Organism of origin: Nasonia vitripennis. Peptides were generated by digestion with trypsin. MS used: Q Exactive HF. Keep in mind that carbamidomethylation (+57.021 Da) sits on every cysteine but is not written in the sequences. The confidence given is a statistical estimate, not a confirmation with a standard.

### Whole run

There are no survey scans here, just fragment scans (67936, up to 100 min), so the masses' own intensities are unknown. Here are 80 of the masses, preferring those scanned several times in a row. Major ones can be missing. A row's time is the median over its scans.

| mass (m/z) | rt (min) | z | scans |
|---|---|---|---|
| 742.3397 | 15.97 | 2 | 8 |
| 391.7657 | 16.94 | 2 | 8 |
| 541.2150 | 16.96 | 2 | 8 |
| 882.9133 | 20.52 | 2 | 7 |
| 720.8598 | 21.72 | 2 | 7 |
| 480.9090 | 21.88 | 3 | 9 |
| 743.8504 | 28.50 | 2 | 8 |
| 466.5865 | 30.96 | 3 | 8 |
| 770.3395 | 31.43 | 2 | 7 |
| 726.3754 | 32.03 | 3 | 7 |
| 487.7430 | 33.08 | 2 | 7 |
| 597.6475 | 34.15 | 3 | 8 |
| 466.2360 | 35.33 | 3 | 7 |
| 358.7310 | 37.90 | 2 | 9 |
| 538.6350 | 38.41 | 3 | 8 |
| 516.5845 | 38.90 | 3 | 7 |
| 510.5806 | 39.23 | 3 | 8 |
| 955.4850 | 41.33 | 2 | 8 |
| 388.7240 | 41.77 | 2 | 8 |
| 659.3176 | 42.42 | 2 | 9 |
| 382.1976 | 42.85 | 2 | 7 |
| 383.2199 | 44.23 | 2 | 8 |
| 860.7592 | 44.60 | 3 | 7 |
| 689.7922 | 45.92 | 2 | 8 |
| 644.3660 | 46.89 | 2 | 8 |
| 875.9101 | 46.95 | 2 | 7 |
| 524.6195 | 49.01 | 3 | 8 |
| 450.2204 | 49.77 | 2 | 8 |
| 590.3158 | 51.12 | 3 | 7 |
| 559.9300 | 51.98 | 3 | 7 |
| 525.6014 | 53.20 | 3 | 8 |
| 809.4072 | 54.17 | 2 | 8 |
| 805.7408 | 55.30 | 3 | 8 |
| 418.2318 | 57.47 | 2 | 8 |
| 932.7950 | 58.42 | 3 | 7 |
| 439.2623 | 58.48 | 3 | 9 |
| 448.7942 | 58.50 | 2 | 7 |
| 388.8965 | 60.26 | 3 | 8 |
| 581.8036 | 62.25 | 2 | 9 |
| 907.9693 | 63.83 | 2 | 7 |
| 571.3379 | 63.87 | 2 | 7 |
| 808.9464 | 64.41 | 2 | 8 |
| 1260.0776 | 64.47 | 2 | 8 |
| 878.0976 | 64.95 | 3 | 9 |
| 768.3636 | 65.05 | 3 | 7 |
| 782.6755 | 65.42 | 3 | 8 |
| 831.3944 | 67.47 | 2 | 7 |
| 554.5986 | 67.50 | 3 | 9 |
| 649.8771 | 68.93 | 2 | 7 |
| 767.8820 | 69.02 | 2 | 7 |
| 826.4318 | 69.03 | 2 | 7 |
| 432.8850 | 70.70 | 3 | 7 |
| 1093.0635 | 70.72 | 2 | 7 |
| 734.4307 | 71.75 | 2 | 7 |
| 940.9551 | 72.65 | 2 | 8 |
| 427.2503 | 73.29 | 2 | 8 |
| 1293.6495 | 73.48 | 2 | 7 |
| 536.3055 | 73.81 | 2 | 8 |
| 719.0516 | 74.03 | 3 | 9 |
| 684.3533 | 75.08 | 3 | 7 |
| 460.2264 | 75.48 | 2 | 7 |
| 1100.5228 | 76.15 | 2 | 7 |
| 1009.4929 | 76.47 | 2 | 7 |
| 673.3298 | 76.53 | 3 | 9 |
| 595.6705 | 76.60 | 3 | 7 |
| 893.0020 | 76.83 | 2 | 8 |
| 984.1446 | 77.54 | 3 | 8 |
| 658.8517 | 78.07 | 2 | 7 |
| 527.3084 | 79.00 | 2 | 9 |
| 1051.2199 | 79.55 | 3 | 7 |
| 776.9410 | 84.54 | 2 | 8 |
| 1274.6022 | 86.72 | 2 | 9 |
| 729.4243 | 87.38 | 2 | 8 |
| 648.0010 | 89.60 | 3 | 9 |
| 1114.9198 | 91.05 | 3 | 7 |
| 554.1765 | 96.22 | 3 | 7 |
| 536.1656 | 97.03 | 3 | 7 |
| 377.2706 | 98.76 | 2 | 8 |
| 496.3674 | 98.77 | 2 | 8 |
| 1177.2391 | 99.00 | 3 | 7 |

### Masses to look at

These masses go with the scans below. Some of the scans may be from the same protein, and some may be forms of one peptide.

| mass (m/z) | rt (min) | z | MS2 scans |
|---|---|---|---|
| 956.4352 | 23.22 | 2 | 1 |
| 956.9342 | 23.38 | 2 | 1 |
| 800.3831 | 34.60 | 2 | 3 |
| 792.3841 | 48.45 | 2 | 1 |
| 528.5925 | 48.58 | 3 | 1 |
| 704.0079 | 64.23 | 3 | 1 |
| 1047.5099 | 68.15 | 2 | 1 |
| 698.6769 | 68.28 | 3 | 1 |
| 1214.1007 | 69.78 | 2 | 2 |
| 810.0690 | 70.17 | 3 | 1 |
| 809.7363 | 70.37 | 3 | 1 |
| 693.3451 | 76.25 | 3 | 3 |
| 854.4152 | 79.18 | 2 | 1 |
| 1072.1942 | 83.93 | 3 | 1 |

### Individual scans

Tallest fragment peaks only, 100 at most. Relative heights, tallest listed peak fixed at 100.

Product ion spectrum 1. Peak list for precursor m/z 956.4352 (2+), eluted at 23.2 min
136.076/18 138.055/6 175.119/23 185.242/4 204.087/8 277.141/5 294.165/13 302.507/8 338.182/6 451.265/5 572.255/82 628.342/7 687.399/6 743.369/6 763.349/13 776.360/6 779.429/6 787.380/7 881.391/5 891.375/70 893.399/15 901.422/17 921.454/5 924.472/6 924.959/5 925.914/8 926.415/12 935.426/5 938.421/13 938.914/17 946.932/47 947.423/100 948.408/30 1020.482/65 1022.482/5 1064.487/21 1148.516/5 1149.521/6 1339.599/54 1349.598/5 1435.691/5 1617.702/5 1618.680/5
What each peak is: 175.119 -> y1 +R; 763.349 -> y7; 1020.482 -> y9 +KE; 1339.599 -> y12 +GFD; 1617.702 -> y14 +YD; 294.165 -> b2 +HR; 572.255 -> b4 +YD; 776.360 -> b6 +GF; 891.375 -> b7 +D; 1148.516 -> b9 +KE; 277.141 -> b2-NH3; 946.932 -> p-H2O++; 947.423 -> p-NH3++; 136.076 -> immonium Y; 1149.521 -> b9 isotope
Best hit: HRYDGFDKEMNANASR selected as M+1, 90%

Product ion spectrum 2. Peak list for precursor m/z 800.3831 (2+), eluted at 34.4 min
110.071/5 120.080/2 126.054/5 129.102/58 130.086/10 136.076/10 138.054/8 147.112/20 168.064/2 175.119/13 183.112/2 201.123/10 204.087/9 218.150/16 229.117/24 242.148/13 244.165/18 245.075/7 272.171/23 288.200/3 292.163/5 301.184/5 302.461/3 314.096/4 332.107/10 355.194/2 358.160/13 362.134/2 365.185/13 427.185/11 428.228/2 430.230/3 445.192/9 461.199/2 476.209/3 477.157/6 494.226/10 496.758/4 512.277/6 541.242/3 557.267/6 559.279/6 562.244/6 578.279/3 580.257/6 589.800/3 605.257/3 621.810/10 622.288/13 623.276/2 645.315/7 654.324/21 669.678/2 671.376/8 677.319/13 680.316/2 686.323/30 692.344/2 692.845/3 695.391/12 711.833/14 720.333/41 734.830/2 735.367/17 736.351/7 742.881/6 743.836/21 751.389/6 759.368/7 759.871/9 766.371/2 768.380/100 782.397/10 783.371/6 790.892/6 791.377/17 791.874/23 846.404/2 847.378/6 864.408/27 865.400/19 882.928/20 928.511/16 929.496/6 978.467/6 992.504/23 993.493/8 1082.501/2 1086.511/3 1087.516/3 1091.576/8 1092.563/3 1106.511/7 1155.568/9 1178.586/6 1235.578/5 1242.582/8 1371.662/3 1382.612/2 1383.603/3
What each peak is: 147.112 -> y1 +K; 218.150 -> y2 +A; 365.185 -> y3 +M[Oxidation]; 494.226 -> y4 +E; 622.288 -> y5 +Q; 735.367 -> y6 +L; 864.408 -> y7 +E; 992.504 -> y8 +K; 496.758 -> y8++; 1155.568 -> y9 +Y; 578.279 -> y9++; 621.810 -> y10++ +S; 686.323 -> y11++ +E; 743.836 -> y12++ +D; 229.117 -> b2 +ID; 358.160 -> b3 +E; 445.192 -> b4 +S; 736.351 -> b6 +YK; 865.400 -> b7 +E; 978.467 -> b8 +L; 1235.578 -> b10 +QE; 1382.612 -> b11 +M[Oxidation]; 129.102 -> y1-H2O; 130.086 -> y1-NH3; 301.184 -> y3-CH4SO; 430.230 -> y4-CH4SO; 476.209 -> y4-H2O; 605.257 -> y5-NH3; 846.404 -> y7-H2O; 928.511 -> y8-CH4SO; 1091.576 -> y9-CH4SO; 589.800 -> y10-CH4SO++; 654.324 -> y11-CH4SO++; 677.319 -> y11-H2O++; 734.830 -> y12-H2O++; 427.185 -> b4-H2O; 847.378 -> b7-H2O; 201.123 -> a2; 768.380 -> p-CH4SO++; 791.377 -> p-H2O++; 791.874 -> p-NH3++; 242.148 -> internal LQ; 245.075 -> internal DE; 292.163 -> internal YK; 314.096 -> internal DES-H2O; 332.107 -> internal DES; 136.076 -> immonium Y
Best hit: IDESYKELQEM[Oxidation]AK, 99%

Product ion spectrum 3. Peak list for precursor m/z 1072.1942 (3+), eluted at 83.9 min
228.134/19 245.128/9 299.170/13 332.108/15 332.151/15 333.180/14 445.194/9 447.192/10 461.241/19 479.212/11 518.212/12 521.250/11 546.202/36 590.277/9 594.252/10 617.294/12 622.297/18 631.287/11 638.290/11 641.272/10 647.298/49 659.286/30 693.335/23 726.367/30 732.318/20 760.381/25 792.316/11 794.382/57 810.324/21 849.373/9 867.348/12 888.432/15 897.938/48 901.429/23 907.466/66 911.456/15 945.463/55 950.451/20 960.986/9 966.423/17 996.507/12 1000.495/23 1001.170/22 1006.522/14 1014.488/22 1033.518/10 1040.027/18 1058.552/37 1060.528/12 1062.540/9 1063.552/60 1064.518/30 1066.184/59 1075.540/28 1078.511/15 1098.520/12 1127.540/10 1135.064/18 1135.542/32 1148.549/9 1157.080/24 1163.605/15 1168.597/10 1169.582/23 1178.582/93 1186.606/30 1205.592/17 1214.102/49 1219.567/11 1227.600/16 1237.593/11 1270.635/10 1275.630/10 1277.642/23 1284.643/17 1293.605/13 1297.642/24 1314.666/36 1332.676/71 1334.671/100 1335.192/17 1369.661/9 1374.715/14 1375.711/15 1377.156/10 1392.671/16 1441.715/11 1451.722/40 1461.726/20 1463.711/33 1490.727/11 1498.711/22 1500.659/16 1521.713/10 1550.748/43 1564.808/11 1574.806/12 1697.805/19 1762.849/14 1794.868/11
What each peak is: 333.180 -> y3 +DAK; 461.241 -> y4 +Q; 590.277 -> y5 +E; 647.298 -> y6 +G; 760.381 -> y7 +L; 888.432 -> y8 +Q; 945.463 -> y9 +G; 1058.552 -> y10 +L; 1186.606 -> y11 +Q; 1314.666 -> y12 +Q; 1451.722 -> y13 +H; 726.367 -> y13++; 1564.808 -> y14 +L; 911.456 -> y16++ +EQ; 960.986 -> y17++ +V; 996.507 -> y18++ +A; 1040.027 -> y19++ +S; 1075.540 -> y20++ +A; 1157.080 -> y21++ +Y; 1214.102 -> y22++ +N; 1334.671 -> y24++ +LK; 1000.495 -> y27+++ +SDE; 1033.518 -> y28+++ +V; 546.202 -> b5; 659.286 -> b6 +L; 901.429 -> b8 +KN; 1135.542 -> b10 +YA; 1293.605 -> b12 +SA; 1392.671 -> b13 +V; 1521.713 -> b14 +E; 1762.849 -> b16 +QL; 950.451 -> b17++ +H; 1014.488 -> b18++ +Q; 1078.511 -> b19++ +Q; 1135.064 -> b20++ +L; 1227.600 -> b22++ +GQ; 1377.156 -> b25++ +LGE; 1498.711 -> b27++ +QD; 1168.597 -> y11-H2O; 1169.582 -> y11-NH3; 1297.642 -> y12-NH3; 1148.549 -> y21-NH3++; 1205.592 -> y22-NH3++; 641.272 -> b6-H2O; 638.290 -> b12-H2O++; 1275.630 -> b23-NH3++; 518.212 -> a5; 1066.184 -> p-NH3+++; 299.170 -> internal QLG; 332.108 -> internal SDE; 445.194 -> internal SDEL
Best hit: DVSDELKNYASAVEQLHQQLGQLGEQDAK selected as M+1, 99%

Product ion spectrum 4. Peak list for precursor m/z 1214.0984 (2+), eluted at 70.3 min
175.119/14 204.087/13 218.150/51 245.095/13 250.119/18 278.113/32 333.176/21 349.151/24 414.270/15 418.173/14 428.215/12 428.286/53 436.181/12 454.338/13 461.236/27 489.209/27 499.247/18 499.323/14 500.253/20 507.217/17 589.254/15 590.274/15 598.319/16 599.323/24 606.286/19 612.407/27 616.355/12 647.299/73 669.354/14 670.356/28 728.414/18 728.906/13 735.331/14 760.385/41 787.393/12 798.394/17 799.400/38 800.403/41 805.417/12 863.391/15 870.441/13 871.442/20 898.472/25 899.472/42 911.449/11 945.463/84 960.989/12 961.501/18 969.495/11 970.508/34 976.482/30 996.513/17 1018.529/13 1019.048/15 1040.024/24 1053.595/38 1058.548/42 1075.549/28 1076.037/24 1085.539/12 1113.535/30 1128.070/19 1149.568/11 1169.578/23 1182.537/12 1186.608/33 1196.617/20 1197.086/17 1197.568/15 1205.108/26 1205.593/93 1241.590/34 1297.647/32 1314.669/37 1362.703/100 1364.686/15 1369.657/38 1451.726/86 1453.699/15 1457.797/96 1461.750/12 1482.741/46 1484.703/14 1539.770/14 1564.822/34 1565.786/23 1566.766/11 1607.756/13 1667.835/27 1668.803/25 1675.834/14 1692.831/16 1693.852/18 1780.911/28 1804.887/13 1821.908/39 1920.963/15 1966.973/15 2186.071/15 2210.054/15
What each peak is: 218.150 -> y2 +AK; 333.176 -> y3 +D; 461.236 -> y4 +Q; 590.274 -> y5 +E; 647.299 -> y6 +G; 760.385 -> y7 +L; 945.463 -> y9 +GQ; 1058.548 -> y10 +L; 1186.608 -> y11 +Q; 1314.669 -> y12 +Q; 1451.726 -> y13 +H; 1564.822 -> y14 +L; 1821.908 -> y16 +EQ; 911.449 -> y16++; 1920.963 -> y17 +V; 960.989 -> y17++; 996.513 -> y18++ +A; 1040.024 -> y19++ +S; 1075.549 -> y20++ +A; 278.113 -> b2 +NY; 349.151 -> b3 +A; 436.181 -> b4 +S; 507.217 -> b5 +A; 606.286 -> b6 +V; 735.331 -> b7 +E; 863.391 -> b8 +Q; 976.482 -> b9 +L; 1113.535 -> b10 +H; 1241.590 -> b11 +Q; 1369.657 -> b12 +Q; 1482.741 -> b13 +L; 1539.770 -> b14 +G; 1667.835 -> b15 +Q; 1780.911 -> b16 +L; 1966.973 -> b18 +GE; 2210.054 -> b20 +QD; 870.441 -> y8-H2O; 1169.578 -> y11-NH3; 1297.647 -> y12-NH3; 1675.834 -> y15-NH3; 1804.887 -> y16-NH3; 418.173 -> b4-H2O; 489.209 -> b5-H2O; 589.254 -> b6-NH3; 250.119 -> a2; 1085.539 -> a10; 1205.108 -> p-H2O++; 1205.593 -> p-NH3++; 428.215 -> internal AVEQ
Best hit: NYASAVEQLHQQLGQLGEQDAK, 99%

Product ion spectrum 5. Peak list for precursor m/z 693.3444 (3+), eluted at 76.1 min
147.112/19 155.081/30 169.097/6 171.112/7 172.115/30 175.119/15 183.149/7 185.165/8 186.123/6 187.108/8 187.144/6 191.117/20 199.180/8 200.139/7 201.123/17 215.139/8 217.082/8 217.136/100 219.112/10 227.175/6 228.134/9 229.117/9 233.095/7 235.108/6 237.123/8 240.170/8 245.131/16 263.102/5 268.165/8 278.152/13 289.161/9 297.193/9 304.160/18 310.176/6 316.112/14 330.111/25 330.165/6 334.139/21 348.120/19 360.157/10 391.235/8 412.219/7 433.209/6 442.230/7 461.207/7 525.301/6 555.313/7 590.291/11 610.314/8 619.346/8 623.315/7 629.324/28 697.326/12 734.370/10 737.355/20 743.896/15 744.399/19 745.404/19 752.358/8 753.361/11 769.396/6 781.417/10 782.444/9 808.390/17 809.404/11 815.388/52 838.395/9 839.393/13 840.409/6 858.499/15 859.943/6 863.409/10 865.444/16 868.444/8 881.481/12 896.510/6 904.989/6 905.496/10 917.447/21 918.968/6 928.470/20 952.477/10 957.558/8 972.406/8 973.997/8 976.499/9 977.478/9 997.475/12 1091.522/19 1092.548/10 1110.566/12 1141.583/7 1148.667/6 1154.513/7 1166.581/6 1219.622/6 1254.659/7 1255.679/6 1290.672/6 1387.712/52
What each peak is: 147.112 -> y1 +K; 278.152 -> y2 +M; 391.235 -> y3 +I; 619.346 -> y5 +VE; 310.176 -> y5++; 734.370 -> y6 +D; 863.409 -> y7 +E; 976.499 -> y8 +I; 1091.522 -> y9 +D; 1219.622 -> y10 +K; 610.314 -> y10++; 1290.672 -> y11 +A; 1387.712 -> y12 +P; 743.896 -> y13++ +V; 809.404 -> y14++ +M; 859.943 -> y15++ +T; 917.447 -> y16++ +D; 973.997 -> y17++ +L; 245.131 -> b2 +ML; 360.157 -> b3 +D; 461.207 -> b4 +T; 217.136 -> a2; 433.209 -> a4; 268.165 -> internal VPA; 297.193 -> internal PAK; 330.111 -> internal DTM-H2O; 330.165 -> internal LDT; 348.120 -> internal DTM; 412.219 -> internal PAKD; 525.301 -> internal PAKDI; 744.399 -> y13++ isotope
Best hit: MLDTMVPAKDIEDVEIMK, 99%

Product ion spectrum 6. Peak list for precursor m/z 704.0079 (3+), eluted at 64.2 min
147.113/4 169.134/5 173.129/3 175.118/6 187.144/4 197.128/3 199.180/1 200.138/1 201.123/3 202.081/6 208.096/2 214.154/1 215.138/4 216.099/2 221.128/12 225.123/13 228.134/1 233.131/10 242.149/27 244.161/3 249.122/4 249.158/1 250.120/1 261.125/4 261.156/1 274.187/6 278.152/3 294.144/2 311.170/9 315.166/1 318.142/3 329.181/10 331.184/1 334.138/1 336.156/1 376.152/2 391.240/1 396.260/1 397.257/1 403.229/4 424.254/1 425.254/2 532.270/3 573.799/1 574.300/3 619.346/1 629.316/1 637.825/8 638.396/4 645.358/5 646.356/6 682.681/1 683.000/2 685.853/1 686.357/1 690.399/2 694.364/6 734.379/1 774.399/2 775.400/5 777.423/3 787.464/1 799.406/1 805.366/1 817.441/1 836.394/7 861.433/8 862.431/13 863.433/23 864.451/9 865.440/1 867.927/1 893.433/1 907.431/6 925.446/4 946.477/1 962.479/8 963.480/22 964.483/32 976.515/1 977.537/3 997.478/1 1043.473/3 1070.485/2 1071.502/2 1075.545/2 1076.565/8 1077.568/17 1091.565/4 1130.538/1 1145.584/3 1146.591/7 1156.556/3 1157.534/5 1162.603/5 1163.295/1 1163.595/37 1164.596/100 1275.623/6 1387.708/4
Against scan 5, the neutral mass is about 31.99 Da heavier. Recurring here: scan 5's y1, y2, y3, y5, y6, y8 and y12.
What each peak is: 147.113 -> y1 +K; 278.152 -> y2 +M; 391.240 -> y3 +I; 619.346 -> y5 +VE; 734.379 -> y6 +D; 863.433 -> y7 +E; 976.515 -> y8 +I; 1387.708 -> y12; 694.364 -> y12++; 867.927 -> y15++ +TM[Oxidation]V; 925.446 -> y16++ +D; 261.125 -> b2 +M[Oxidation]L; 376.152 -> b3 +D; 685.853 -> y12-NH3++; 197.128 -> b2-CH4SO; 233.131 -> a2; 686.357 -> y12-NH3++ isotope
Best hit: M[Oxidation]LDTM[Oxidation]VPAKDIEDVEIMK, 90%

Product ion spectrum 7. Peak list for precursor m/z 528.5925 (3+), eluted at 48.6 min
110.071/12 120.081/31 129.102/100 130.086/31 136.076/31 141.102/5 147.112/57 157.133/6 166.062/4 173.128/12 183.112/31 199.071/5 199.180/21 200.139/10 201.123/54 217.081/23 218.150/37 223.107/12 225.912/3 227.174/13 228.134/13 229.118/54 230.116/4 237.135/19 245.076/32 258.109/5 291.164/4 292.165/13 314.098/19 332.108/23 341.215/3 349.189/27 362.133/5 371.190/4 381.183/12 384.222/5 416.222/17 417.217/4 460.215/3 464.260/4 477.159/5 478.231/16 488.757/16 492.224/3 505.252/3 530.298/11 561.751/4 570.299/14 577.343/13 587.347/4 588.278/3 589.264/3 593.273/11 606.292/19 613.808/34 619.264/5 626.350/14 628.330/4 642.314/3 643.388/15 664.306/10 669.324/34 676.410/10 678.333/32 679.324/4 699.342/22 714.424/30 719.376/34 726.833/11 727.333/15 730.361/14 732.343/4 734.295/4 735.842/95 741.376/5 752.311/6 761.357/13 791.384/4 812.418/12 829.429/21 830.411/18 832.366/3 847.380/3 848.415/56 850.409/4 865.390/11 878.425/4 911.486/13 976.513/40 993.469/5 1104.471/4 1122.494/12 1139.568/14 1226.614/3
Against scan 2, this peptide measures about 16.00 Da lighter. Shared peaks include that scan's b2, b7, y1 and y2. Shifted by that mass: scan 2's y3 to 349.189, y4 to 478.231, y5 to 606.292, y6 to 719.376, y7 to 848.415.
What each peak is: 147.112 -> y1 +K; 218.150 -> y2 +A; 349.189 -> y3 +M; 478.231 -> y4 +E; 606.292 -> y5 +Q; 719.376 -> y6 +L; 848.415 -> y7 +E; 976.513 -> y8 +K; 488.757 -> y8++; 1139.568 -> y9 +Y; 570.299 -> y9++; 1226.614 -> y10 +S; 613.808 -> y10++; 678.333 -> y11++ +E; 735.842 -> y12++ +D; 229.118 -> b2 +ID; 865.390 -> b7; 129.102 -> y1-H2O; 130.086 -> y1-NH3; 200.139 -> y2-H2O; 460.215 -> y4-H2O; 588.278 -> y5-H2O; 589.264 -> y5-NH3; 830.411 -> y7-H2O; 669.324 -> y11-H2O++; 726.833 -> y12-H2O++; 727.333 -> y12-NH3++; 847.380 -> b7-H2O; 201.123 -> a2; 199.071 -> internal ES-H2O; 217.081 -> internal ES; 245.076 -> internal DE; 258.109 -> internal QE; 292.165 -> internal YK; 314.098 -> internal DES-H2O; 332.108 -> internal DES; 371.190 -> internal ELQ; 136.076 -> immonium Y
Best hit: IDESYKELQEMAK, 99%
Apparently also in the isolation window: MKLNVSFPATGCQK/3 at m/z 527.60, with 492.224 -> y4; 593.273 -> y5; 664.306 -> y6; 761.357 -> y7

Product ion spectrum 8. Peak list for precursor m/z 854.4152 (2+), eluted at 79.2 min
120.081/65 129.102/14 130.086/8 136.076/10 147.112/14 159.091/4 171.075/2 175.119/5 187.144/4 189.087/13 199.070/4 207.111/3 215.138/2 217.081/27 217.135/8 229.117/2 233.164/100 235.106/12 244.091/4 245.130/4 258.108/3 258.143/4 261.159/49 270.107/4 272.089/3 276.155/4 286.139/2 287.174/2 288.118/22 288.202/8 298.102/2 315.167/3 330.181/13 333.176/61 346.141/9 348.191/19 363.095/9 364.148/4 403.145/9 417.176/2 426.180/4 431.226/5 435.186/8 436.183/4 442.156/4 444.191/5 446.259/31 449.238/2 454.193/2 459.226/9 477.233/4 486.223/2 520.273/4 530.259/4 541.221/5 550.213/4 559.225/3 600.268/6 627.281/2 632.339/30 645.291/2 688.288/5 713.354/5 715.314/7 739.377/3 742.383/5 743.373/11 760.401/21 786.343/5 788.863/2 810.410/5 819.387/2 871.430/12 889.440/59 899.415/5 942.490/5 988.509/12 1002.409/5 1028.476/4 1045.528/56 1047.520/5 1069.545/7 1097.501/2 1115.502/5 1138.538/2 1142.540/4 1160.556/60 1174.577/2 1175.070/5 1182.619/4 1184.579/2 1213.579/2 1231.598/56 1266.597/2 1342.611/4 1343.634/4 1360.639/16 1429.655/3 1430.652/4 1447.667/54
What each peak is: 147.112 -> y1 +K; 276.155 -> y2 +E; 333.176 -> y3 +G; 446.259 -> y4 +I; 632.339 -> y5 +W; 760.401 -> y6 +Q; 889.440 -> y7 +E; 988.509 -> y8 +V; 1045.528 -> y9 +G; 1160.556 -> y10 +D; 1231.598 -> y11 +A; 1360.639 -> y12 +E; 1447.667 -> y13 +S; 261.159 -> b2 +LF; 348.191 -> b3 +S; 477.233 -> b4 +E; 819.387 -> b8; 129.102 -> y1-H2O; 130.086 -> y1-NH3; 258.143 -> y2-H2O; 315.167 -> y3-H2O; 742.383 -> y6-H2O; 743.373 -> y6-NH3; 871.430 -> y7-H2O; 1142.540 -> y10-H2O; 1213.579 -> y11-H2O; 1429.655 -> y13-H2O; 1430.652 -> y13-NH3; 788.863 -> y14-H2O++; 330.181 -> b3-H2O; 459.226 -> b4-H2O; 530.259 -> b5-H2O; 645.291 -> b6-H2O; 233.164 -> a2; 449.238 -> a4; 189.087 -> internal SE-CO; 199.070 -> internal SE-H2O; 207.111 -> internal FS-CO; 217.081 -> internal SE; 229.117 -> internal VE; 235.106 -> internal FS; 244.091 -> internal ADG; 258.108 -> internal EQ; 270.107 -> internal SEA-H2O; 286.139 -> internal GVE; 288.118 -> internal SEA; 346.141 -> internal FSE-H2O; 364.148 -> internal FSE; 403.145 -> internal SEAD; 435.186 -> internal FSEA; 120.081 -> immonium F; 159.091 -> immonium W
Best hit: LFSEADGVEQWIGEK, 99%

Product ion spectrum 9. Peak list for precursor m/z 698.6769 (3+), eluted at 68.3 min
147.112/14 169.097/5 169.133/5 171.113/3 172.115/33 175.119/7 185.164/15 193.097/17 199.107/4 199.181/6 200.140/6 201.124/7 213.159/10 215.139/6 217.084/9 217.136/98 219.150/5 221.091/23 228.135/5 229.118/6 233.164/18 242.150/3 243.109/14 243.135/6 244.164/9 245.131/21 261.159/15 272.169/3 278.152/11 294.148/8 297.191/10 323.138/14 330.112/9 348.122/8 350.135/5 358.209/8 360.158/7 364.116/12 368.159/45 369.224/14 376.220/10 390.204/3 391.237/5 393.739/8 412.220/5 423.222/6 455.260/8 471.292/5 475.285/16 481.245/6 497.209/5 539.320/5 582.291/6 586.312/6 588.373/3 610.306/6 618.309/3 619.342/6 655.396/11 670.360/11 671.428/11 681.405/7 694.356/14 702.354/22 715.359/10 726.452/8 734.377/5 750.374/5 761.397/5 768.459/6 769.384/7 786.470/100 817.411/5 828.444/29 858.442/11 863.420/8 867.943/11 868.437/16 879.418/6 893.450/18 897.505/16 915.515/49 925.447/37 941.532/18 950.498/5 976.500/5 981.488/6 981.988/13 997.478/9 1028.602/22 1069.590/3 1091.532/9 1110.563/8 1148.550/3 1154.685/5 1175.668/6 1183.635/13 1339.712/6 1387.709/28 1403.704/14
Relative to scan 6, this peptide measures about 15.99 Da lighter. Shared peaks include that scan's y3, y5, y6, y7, y8, y12, y12++ and y16++. Shifted by that mass: scan 6's b2 to 245.131, b3 to 360.158.
What each peak is: 147.112 -> y1 +K; 278.152 -> y2 +M; 391.237 -> y3 +I; 619.342 -> y5 +VE; 734.377 -> y6 +D; 863.420 -> y7 +E; 976.500 -> y8 +I; 1091.532 -> y9 +D; 1387.709 -> y12 +PAK; 694.356 -> y12++; 817.411 -> y14++ +M[Oxidation]V; 925.447 -> y16++ +DT; 981.988 -> y17++ +L; 245.131 -> b2 +ML; 360.158 -> b3 +D; 893.450 -> y16-CH4SO++; 217.136 -> a2; 297.191 -> internal PAK; 364.116 -> internal DTM[Oxidation]; 412.220 -> internal PAKD
Best hit: MLDTM[Oxidation]VPAKDIEDVEIMK, 99%

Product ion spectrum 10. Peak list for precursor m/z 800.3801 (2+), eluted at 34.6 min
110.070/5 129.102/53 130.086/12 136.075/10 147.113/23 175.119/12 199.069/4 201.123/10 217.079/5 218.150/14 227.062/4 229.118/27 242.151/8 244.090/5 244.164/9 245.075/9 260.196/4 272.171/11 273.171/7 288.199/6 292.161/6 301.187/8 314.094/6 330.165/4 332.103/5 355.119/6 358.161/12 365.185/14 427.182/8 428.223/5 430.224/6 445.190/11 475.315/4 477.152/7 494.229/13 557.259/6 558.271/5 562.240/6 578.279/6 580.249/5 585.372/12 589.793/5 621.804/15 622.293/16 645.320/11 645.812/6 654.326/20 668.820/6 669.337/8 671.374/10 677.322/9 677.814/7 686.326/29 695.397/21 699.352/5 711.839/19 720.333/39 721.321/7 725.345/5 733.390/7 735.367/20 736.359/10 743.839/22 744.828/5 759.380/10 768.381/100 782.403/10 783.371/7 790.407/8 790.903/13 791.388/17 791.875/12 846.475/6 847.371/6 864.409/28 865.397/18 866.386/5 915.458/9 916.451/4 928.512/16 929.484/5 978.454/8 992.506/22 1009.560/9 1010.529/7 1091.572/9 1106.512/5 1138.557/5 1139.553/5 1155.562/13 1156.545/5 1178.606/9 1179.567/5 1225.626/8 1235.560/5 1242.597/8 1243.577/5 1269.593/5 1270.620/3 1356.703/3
The same precursor as scan 2 and at about the same time. Shared peaks include scan 2's y6, y7, y8, y9, y9++, y10++, y11++ and y12++.
What each peak is: 147.113 -> y1 +K; 218.150 -> y2 +A; 365.185 -> y3 +M[Oxidation]; 494.229 -> y4 +E; 622.293 -> y5 +Q; 735.367 -> y6 +L; 864.409 -> y7 +E; 992.506 -> y8 +K; 1155.562 -> y9 +Y; 578.279 -> y9++; 1242.597 -> y10 +S; 621.804 -> y10++; 686.326 -> y11++ +E; 743.839 -> y12++ +D; 229.118 -> b2 +ID; 358.161 -> b3 +E; 445.190 -> b4 +S; 736.359 -> b6 +YK; 865.397 -> b7 +E; 1235.560 -> b10 +LQE; 129.102 -> y1-H2O; 130.086 -> y1-NH3; 301.187 -> y3-CH4SO; 671.374 -> y6-CH4SO; 928.512 -> y8-CH4SO; 1091.572 -> y9-CH4SO; 1138.557 -> y9-NH3; 1178.606 -> y10-CH4SO; 654.326 -> y11-CH4SO++; 677.322 -> y11-H2O++; 677.814 -> y11-NH3++; 711.839 -> y12-CH4SO++; 427.182 -> b4-H2O; 847.371 -> b7-H2O; 201.123 -> a2; 330.165 -> a3; 768.381 -> p-CH4SO++; 791.388 -> p-H2O++; 791.875 -> p-NH3++; 136.075 -> immonium Y; 1139.553 -> y9-NH3 isotope
Best hit: IDESYKELQEM[Oxidation]AK, 99%

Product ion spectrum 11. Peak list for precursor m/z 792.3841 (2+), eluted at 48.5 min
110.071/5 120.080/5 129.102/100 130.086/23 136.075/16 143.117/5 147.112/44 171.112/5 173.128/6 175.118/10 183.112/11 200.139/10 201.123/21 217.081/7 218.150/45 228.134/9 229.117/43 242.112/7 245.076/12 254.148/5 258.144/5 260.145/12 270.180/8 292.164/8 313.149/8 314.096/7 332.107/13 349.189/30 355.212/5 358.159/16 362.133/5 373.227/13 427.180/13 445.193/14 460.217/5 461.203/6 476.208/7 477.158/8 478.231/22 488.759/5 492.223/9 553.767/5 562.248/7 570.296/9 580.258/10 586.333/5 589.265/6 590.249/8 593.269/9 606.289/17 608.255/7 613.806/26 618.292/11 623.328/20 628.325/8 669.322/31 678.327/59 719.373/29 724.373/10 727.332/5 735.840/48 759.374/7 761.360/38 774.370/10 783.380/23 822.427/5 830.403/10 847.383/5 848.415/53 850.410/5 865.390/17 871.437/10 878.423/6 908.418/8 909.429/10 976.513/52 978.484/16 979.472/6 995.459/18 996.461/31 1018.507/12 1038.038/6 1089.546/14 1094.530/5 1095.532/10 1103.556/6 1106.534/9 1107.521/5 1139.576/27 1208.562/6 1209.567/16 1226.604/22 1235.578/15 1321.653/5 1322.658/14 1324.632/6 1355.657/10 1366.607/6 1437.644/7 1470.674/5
Same neutral mass as scan 7, at another charge and at about the same time. The peaks in common include that scan's y8, y8++, y9, y9++, y10, y10++, y11++ and y12++.
What each peak is: 147.112 -> y1 +K; 218.150 -> y2 +A; 349.189 -> y3 +M; 478.231 -> y4 +E; 606.289 -> y5 +Q; 719.373 -> y6 +L; 848.415 -> y7 +E; 976.513 -> y8 +K; 488.759 -> y8++; 1139.576 -> y9 +Y; 570.296 -> y9++; 1226.604 -> y10 +S; 613.806 -> y10++; 1355.657 -> y11 +E; 678.327 -> y11++; 1470.674 -> y12 +D; 735.840 -> y12++; 229.117 -> b2 +ID; 358.159 -> b3 +E; 445.193 -> b4 +S; 608.255 -> b5 +Y; 865.390 -> b7 +KE; 1106.534 -> b9 +LQ; 553.767 -> b9++; 1235.578 -> b10 +E; 618.292 -> b10++; 1366.607 -> b11 +M; 1437.644 -> b12 +A; 129.102 -> y1-H2O; 130.086 -> y1-NH3; 200.139 -> y2-H2O; 460.217 -> y4-H2O; 461.203 -> y4-NH3; 589.265 -> y5-NH3; 830.403 -> y7-H2O; 669.322 -> y11-H2O++; 727.332 -> y12-NH3++; 427.180 -> b4-H2O; 590.249 -> b5-H2O; 847.383 -> b7-H2O; 201.123 -> a2; 580.258 -> a5; 783.380 -> p-H2O++; 217.081 -> internal ES; 245.076 -> internal DE; 258.144 -> internal KE; 292.164 -> internal YK; 314.096 -> internal DES-H2O; 332.107 -> internal DES; 136.075 -> immonium Y
Best hit: IDESYKELQEMAK, 99%

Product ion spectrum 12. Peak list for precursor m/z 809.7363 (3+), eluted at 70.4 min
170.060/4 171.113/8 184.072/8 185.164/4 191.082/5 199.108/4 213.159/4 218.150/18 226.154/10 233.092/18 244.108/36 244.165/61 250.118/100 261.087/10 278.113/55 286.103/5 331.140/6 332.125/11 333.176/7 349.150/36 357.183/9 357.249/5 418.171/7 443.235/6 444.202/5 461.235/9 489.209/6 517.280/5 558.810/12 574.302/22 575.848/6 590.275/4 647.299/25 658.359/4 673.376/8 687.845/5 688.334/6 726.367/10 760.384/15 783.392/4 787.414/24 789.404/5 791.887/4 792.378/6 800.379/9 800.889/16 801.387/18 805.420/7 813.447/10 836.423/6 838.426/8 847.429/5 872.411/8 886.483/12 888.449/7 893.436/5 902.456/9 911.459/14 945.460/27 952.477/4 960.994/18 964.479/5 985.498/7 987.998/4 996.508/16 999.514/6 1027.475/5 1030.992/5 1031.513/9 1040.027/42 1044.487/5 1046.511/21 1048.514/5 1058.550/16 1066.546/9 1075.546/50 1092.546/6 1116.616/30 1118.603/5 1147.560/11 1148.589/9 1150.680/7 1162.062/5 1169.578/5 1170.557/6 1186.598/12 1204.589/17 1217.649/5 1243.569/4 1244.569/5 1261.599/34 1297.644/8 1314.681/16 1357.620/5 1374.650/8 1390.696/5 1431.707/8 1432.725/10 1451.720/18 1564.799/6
Same neutral mass as scan 4, at another charge and at about the same time. The peaks in common include that scan's y12, y13, y14, y16++, y17++, y18++, y19++ and y20++.
What each peak is: 218.150 -> y2 +AK; 333.176 -> y3 +D; 461.235 -> y4 +Q; 590.275 -> y5 +E; 647.299 -> y6 +G; 760.384 -> y7 +L; 888.449 -> y8 +Q; 945.460 -> y9 +G; 1058.550 -> y10 +L; 1186.598 -> y11 +Q; 1314.681 -> y12 +Q; 1451.720 -> y13 +H; 726.367 -> y13++; 1564.799 -> y14 +L; 911.459 -> y16++ +EQ; 960.994 -> y17++ +V; 996.508 -> y18++ +A; 1040.027 -> y19++ +S; 1075.546 -> y20++ +A; 278.113 -> b2 +NY; 349.150 -> b3 +A; 444.202 -> y4-NH3; 1169.578 -> y11-NH3; 1297.644 -> y12-NH3; 838.426 -> y15-NH3++; 902.456 -> y16-H2O++; 952.477 -> y17-NH3++; 987.998 -> y18-NH3++; 1031.513 -> y19-NH3++; 1066.546 -> y20-H2O++; 261.087 -> b2-NH3; 331.140 -> b3-H2O; 332.125 -> b3-NH3; 418.171 -> b4-H2O; 489.209 -> b5-H2O; 250.118 -> a2; 171.113 -> internal AV
Best hit: NYASAVEQLHQQLGQLGEQDAK, 99%
Apparently also in the isolation window: WGLGGTCVNVGCIPK/2 at m/z 809.40, with 244.108 -> b2; 244.165 -> y2; 357.249 -> y3; 517.280 -> y4; 574.302 -> y5; 787.414 -> y7; 886.483 -> y8; 1044.487 -> b10; 1046.511 -> y9; 1147.560 -> y10; 1261.599 -> y12; 1431.707 -> y14

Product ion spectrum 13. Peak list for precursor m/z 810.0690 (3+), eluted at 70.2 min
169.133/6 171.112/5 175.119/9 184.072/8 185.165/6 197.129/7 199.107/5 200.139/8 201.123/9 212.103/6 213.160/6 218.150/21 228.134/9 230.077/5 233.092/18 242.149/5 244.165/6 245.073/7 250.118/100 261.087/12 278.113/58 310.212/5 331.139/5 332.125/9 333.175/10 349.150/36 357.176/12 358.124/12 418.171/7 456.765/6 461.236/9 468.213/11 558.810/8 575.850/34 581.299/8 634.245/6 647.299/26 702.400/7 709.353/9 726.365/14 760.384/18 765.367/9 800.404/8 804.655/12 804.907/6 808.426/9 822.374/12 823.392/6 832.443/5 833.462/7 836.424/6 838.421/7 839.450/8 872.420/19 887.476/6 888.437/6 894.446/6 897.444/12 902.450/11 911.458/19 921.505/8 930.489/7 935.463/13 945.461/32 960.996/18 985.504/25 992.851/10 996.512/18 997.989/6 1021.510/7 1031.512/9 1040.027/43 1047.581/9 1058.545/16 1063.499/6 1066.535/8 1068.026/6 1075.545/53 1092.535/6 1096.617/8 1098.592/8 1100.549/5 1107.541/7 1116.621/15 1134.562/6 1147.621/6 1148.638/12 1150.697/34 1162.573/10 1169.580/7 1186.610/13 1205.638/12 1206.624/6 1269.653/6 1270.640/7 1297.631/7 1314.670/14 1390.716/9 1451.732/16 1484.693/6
What each peak is: 218.150 -> y2 +AK; 333.175 -> y3 +D; 461.236 -> y4 +Q; 647.299 -> y6 +GE; 760.384 -> y7 +L; 888.437 -> y8 +Q; 945.461 -> y9 +G; 1058.545 -> y10 +L; 1186.610 -> y11 +Q; 1314.670 -> y12 +Q; 1451.732 -> y13 +H; 726.365 -> y13++; 911.458 -> y16++ +EQL; 960.996 -> y17++ +V; 996.512 -> y18++ +A; 1040.027 -> y19++ +S; 1075.545 -> y20++ +A; 278.113 -> b2 +NY; 349.150 -> b3 +A; 200.139 -> y2-H2O; 201.123 -> y2-NH3; 1169.580 -> y11-NH3; 1297.631 -> y12-NH3; 838.421 -> y15-NH3++; 902.450 -> y16-H2O++; 1031.512 -> y19-NH3++; 1066.535 -> y20-H2O++; 261.087 -> b2-NH3; 331.139 -> b3-H2O; 332.125 -> b3-NH3; 418.171 -> b4-H2O; 250.118 -> a2; 171.112 -> internal AV; 242.149 -> internal QL; 357.176 -> internal VEQ
Best hit: NYASAVEQLHQQLGQLGEQDAK selected as M+1, 99%

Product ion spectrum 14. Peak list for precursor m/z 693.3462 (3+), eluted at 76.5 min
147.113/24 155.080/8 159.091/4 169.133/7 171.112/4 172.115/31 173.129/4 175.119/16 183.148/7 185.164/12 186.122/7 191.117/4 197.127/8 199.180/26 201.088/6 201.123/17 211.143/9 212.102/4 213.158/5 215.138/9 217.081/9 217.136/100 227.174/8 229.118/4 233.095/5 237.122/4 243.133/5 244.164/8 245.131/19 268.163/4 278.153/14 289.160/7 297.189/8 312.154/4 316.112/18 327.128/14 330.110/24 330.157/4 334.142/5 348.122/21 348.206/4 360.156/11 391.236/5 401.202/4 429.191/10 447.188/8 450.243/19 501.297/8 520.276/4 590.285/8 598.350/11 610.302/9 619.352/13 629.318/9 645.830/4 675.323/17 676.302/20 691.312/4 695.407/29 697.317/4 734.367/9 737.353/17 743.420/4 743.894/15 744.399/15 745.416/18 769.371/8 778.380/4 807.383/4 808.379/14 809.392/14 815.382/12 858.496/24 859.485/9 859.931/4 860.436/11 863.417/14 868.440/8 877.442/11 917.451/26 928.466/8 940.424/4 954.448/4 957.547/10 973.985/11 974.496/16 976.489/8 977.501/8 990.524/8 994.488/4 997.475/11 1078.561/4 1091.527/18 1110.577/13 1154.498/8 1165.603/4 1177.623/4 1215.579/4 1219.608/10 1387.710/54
The same precursor as scan 5 and at about the same time. Recurring here: that scan's y8, y9, y10, y12, y13++, y15++, y16++ and y17++.
What each peak is: 147.113 -> y1 +K; 278.153 -> y2 +M; 391.236 -> y3 +I; 520.276 -> y4 +E; 619.352 -> y5 +V; 734.367 -> y6 +D; 863.417 -> y7 +E; 976.489 -> y8 +I; 1091.527 -> y9 +D; 1219.608 -> y10 +K; 645.830 -> y11++ +A; 1387.710 -> y12 +P; 743.894 -> y13++ +V; 859.931 -> y15++ +TM; 917.451 -> y16++ +D; 973.985 -> y17++ +L; 245.131 -> b2 +ML; 360.156 -> b3 +D; 691.312 -> b6 +TMV; 217.136 -> a2; 268.163 -> internal VPA; 297.189 -> internal PAK; 330.110 -> internal DTM-H2O; 348.122 -> internal DTM; 447.188 -> internal DTMV; 744.399 -> y13++ isotope; 977.501 -> y8 isotope
Best hit: MLDTMVPAKDIEDVEIMK, 99%

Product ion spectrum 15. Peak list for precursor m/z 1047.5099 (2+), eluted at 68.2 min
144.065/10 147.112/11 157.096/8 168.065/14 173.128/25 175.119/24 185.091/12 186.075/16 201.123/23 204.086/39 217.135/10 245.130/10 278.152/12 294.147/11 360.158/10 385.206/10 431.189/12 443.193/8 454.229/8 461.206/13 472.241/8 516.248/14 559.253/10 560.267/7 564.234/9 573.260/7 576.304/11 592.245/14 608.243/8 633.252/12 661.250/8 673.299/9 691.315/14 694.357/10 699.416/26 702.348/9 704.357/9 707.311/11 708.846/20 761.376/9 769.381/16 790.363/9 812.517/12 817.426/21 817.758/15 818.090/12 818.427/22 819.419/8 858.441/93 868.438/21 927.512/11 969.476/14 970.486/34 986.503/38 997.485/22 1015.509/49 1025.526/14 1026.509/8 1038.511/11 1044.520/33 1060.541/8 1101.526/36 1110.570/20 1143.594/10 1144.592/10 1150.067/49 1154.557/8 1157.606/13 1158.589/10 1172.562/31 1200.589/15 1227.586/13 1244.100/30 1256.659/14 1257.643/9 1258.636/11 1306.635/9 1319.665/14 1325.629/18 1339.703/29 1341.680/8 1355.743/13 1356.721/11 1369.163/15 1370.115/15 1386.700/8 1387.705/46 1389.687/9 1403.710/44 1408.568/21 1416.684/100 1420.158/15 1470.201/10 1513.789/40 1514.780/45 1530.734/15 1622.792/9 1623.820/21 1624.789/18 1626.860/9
Same neutral mass as scan 9, at another charge and at about the same time. A modification may sit on another residue here, which would move the fragments between the two sites. The peaks in common include that scan's b2, b3, y1 and y14++.
What each peak is: 147.112 -> y1 +K; 294.147 -> y2 +M[Oxidation]; 1306.635 -> y11; 1403.710 -> y12 +P; 702.348 -> y12++; 817.426 -> y14++ +MV; 245.130 -> b2 +ML; 360.158 -> b3 +D; 461.206 -> b4 +T; 592.245 -> b5 +M; 691.315 -> b6 +V; 1339.703 -> y12-CH4SO; 1386.700 -> y12-NH3; 443.193 -> b4-H2O; 673.299 -> b6-H2O; 969.476 -> b9-H2O; 970.486 -> b9-NH3; 217.135 -> a2; 1015.509 -> p-CH4SO++; 1038.511 -> p-H2O++
Best hit: MLDTMVPAKDIEDVEIM[Oxidation]K, 90%
Apparently also in the isolation window: GIDDYNPFADQPGGASSQVR/2 at m/z 1047.48, with 175.119 -> y1; 576.304 -> y5; 858.441 -> y9; 986.503 -> y10; 1101.526 -> y11; 1172.562 -> y12; 1416.684 -> y14

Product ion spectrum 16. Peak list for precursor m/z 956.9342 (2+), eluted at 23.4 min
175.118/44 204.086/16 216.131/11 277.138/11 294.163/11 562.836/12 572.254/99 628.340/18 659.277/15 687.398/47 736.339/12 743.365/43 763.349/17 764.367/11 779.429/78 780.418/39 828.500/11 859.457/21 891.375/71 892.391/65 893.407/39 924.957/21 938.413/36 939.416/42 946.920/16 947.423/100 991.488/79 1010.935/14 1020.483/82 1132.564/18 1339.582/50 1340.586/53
What each peak is: 175.118 -> y1 +R; 763.349 -> y7; 892.391 -> y8 +E; 1020.483 -> y9 +K; 1339.582 -> y12 +GFD; 294.163 -> b2 +HR; 572.254 -> b4 +YD; 891.375 -> b7 +GFD; 277.138 -> b2-NH3; 946.920 -> p-H2O++; 947.423 -> p-NH3++; 1340.586 -> y12 isotope
Best hit: HRYDGFDKEMNANASR selected as M+2, 90%

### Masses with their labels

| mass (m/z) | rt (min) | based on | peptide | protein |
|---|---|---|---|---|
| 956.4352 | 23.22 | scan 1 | HRYDGFDKEMNANASR selected as M+1 | Spectrin beta chain (A0A7M7QK87) |
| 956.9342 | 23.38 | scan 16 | HRYDGFDKEMNANASR selected as M+2 | Spectrin beta chain (A0A7M7QK87) |
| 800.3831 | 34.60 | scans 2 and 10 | IDESYKELQEM[Oxidation]AK | Spectrin beta chain (A0A7M7QK87) |
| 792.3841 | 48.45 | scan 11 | IDESYKELQEMAK | Spectrin beta chain (A0A7M7QK87) |
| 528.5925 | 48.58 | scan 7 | IDESYKELQEMAK | Spectrin beta chain (A0A7M7QK87) |
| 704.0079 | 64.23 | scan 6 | M[Oxidation]LDTM[Oxidation]VPAKDIEDVEIMK | Spectrin beta chain (A0A7M7QK87) |
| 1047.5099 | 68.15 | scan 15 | MLDTMVPAKDIEDVEIM[Oxidation]K | Spectrin beta chain (A0A7M7QK87) |
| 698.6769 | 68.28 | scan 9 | MLDTM[Oxidation]VPAKDIEDVEIMK | Spectrin beta chain (A0A7M7QK87) |
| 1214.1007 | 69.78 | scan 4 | NYASAVEQLHQQLGQLGEQDAK | Spectrin beta chain (A0A7M7QK87) |
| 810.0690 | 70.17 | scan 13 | NYASAVEQLHQQLGQLGEQDAK selected as M+1 | Spectrin beta chain (A0A7M7QK87) |
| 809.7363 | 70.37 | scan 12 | NYASAVEQLHQQLGQLGEQDAK | Spectrin beta chain (A0A7M7QK87) |
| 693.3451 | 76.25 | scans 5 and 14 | MLDTMVPAKDIEDVEIMK | Spectrin beta chain (A0A7M7QK87) |
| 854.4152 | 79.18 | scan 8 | LFSEADGVEQWIGEK | Spectrin beta chain (A0A7M7QK87) |
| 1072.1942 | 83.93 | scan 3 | DVSDELKNYASAVEQLHQQLGQLGEQDAK selected as M+1 | Spectrin beta chain (A0A7M7QK87) |

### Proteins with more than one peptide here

- Scans 1, 2, 3, 4, 5, 6, 7, 8, 9, 10, 11, 12, 13, 14, 15 and 16: 6 peptides of Spectrin beta chain (A0A7M7QK87). These scans cover residues 784-812, 823-835, 850-864 and 867-900 of its 2313 residues.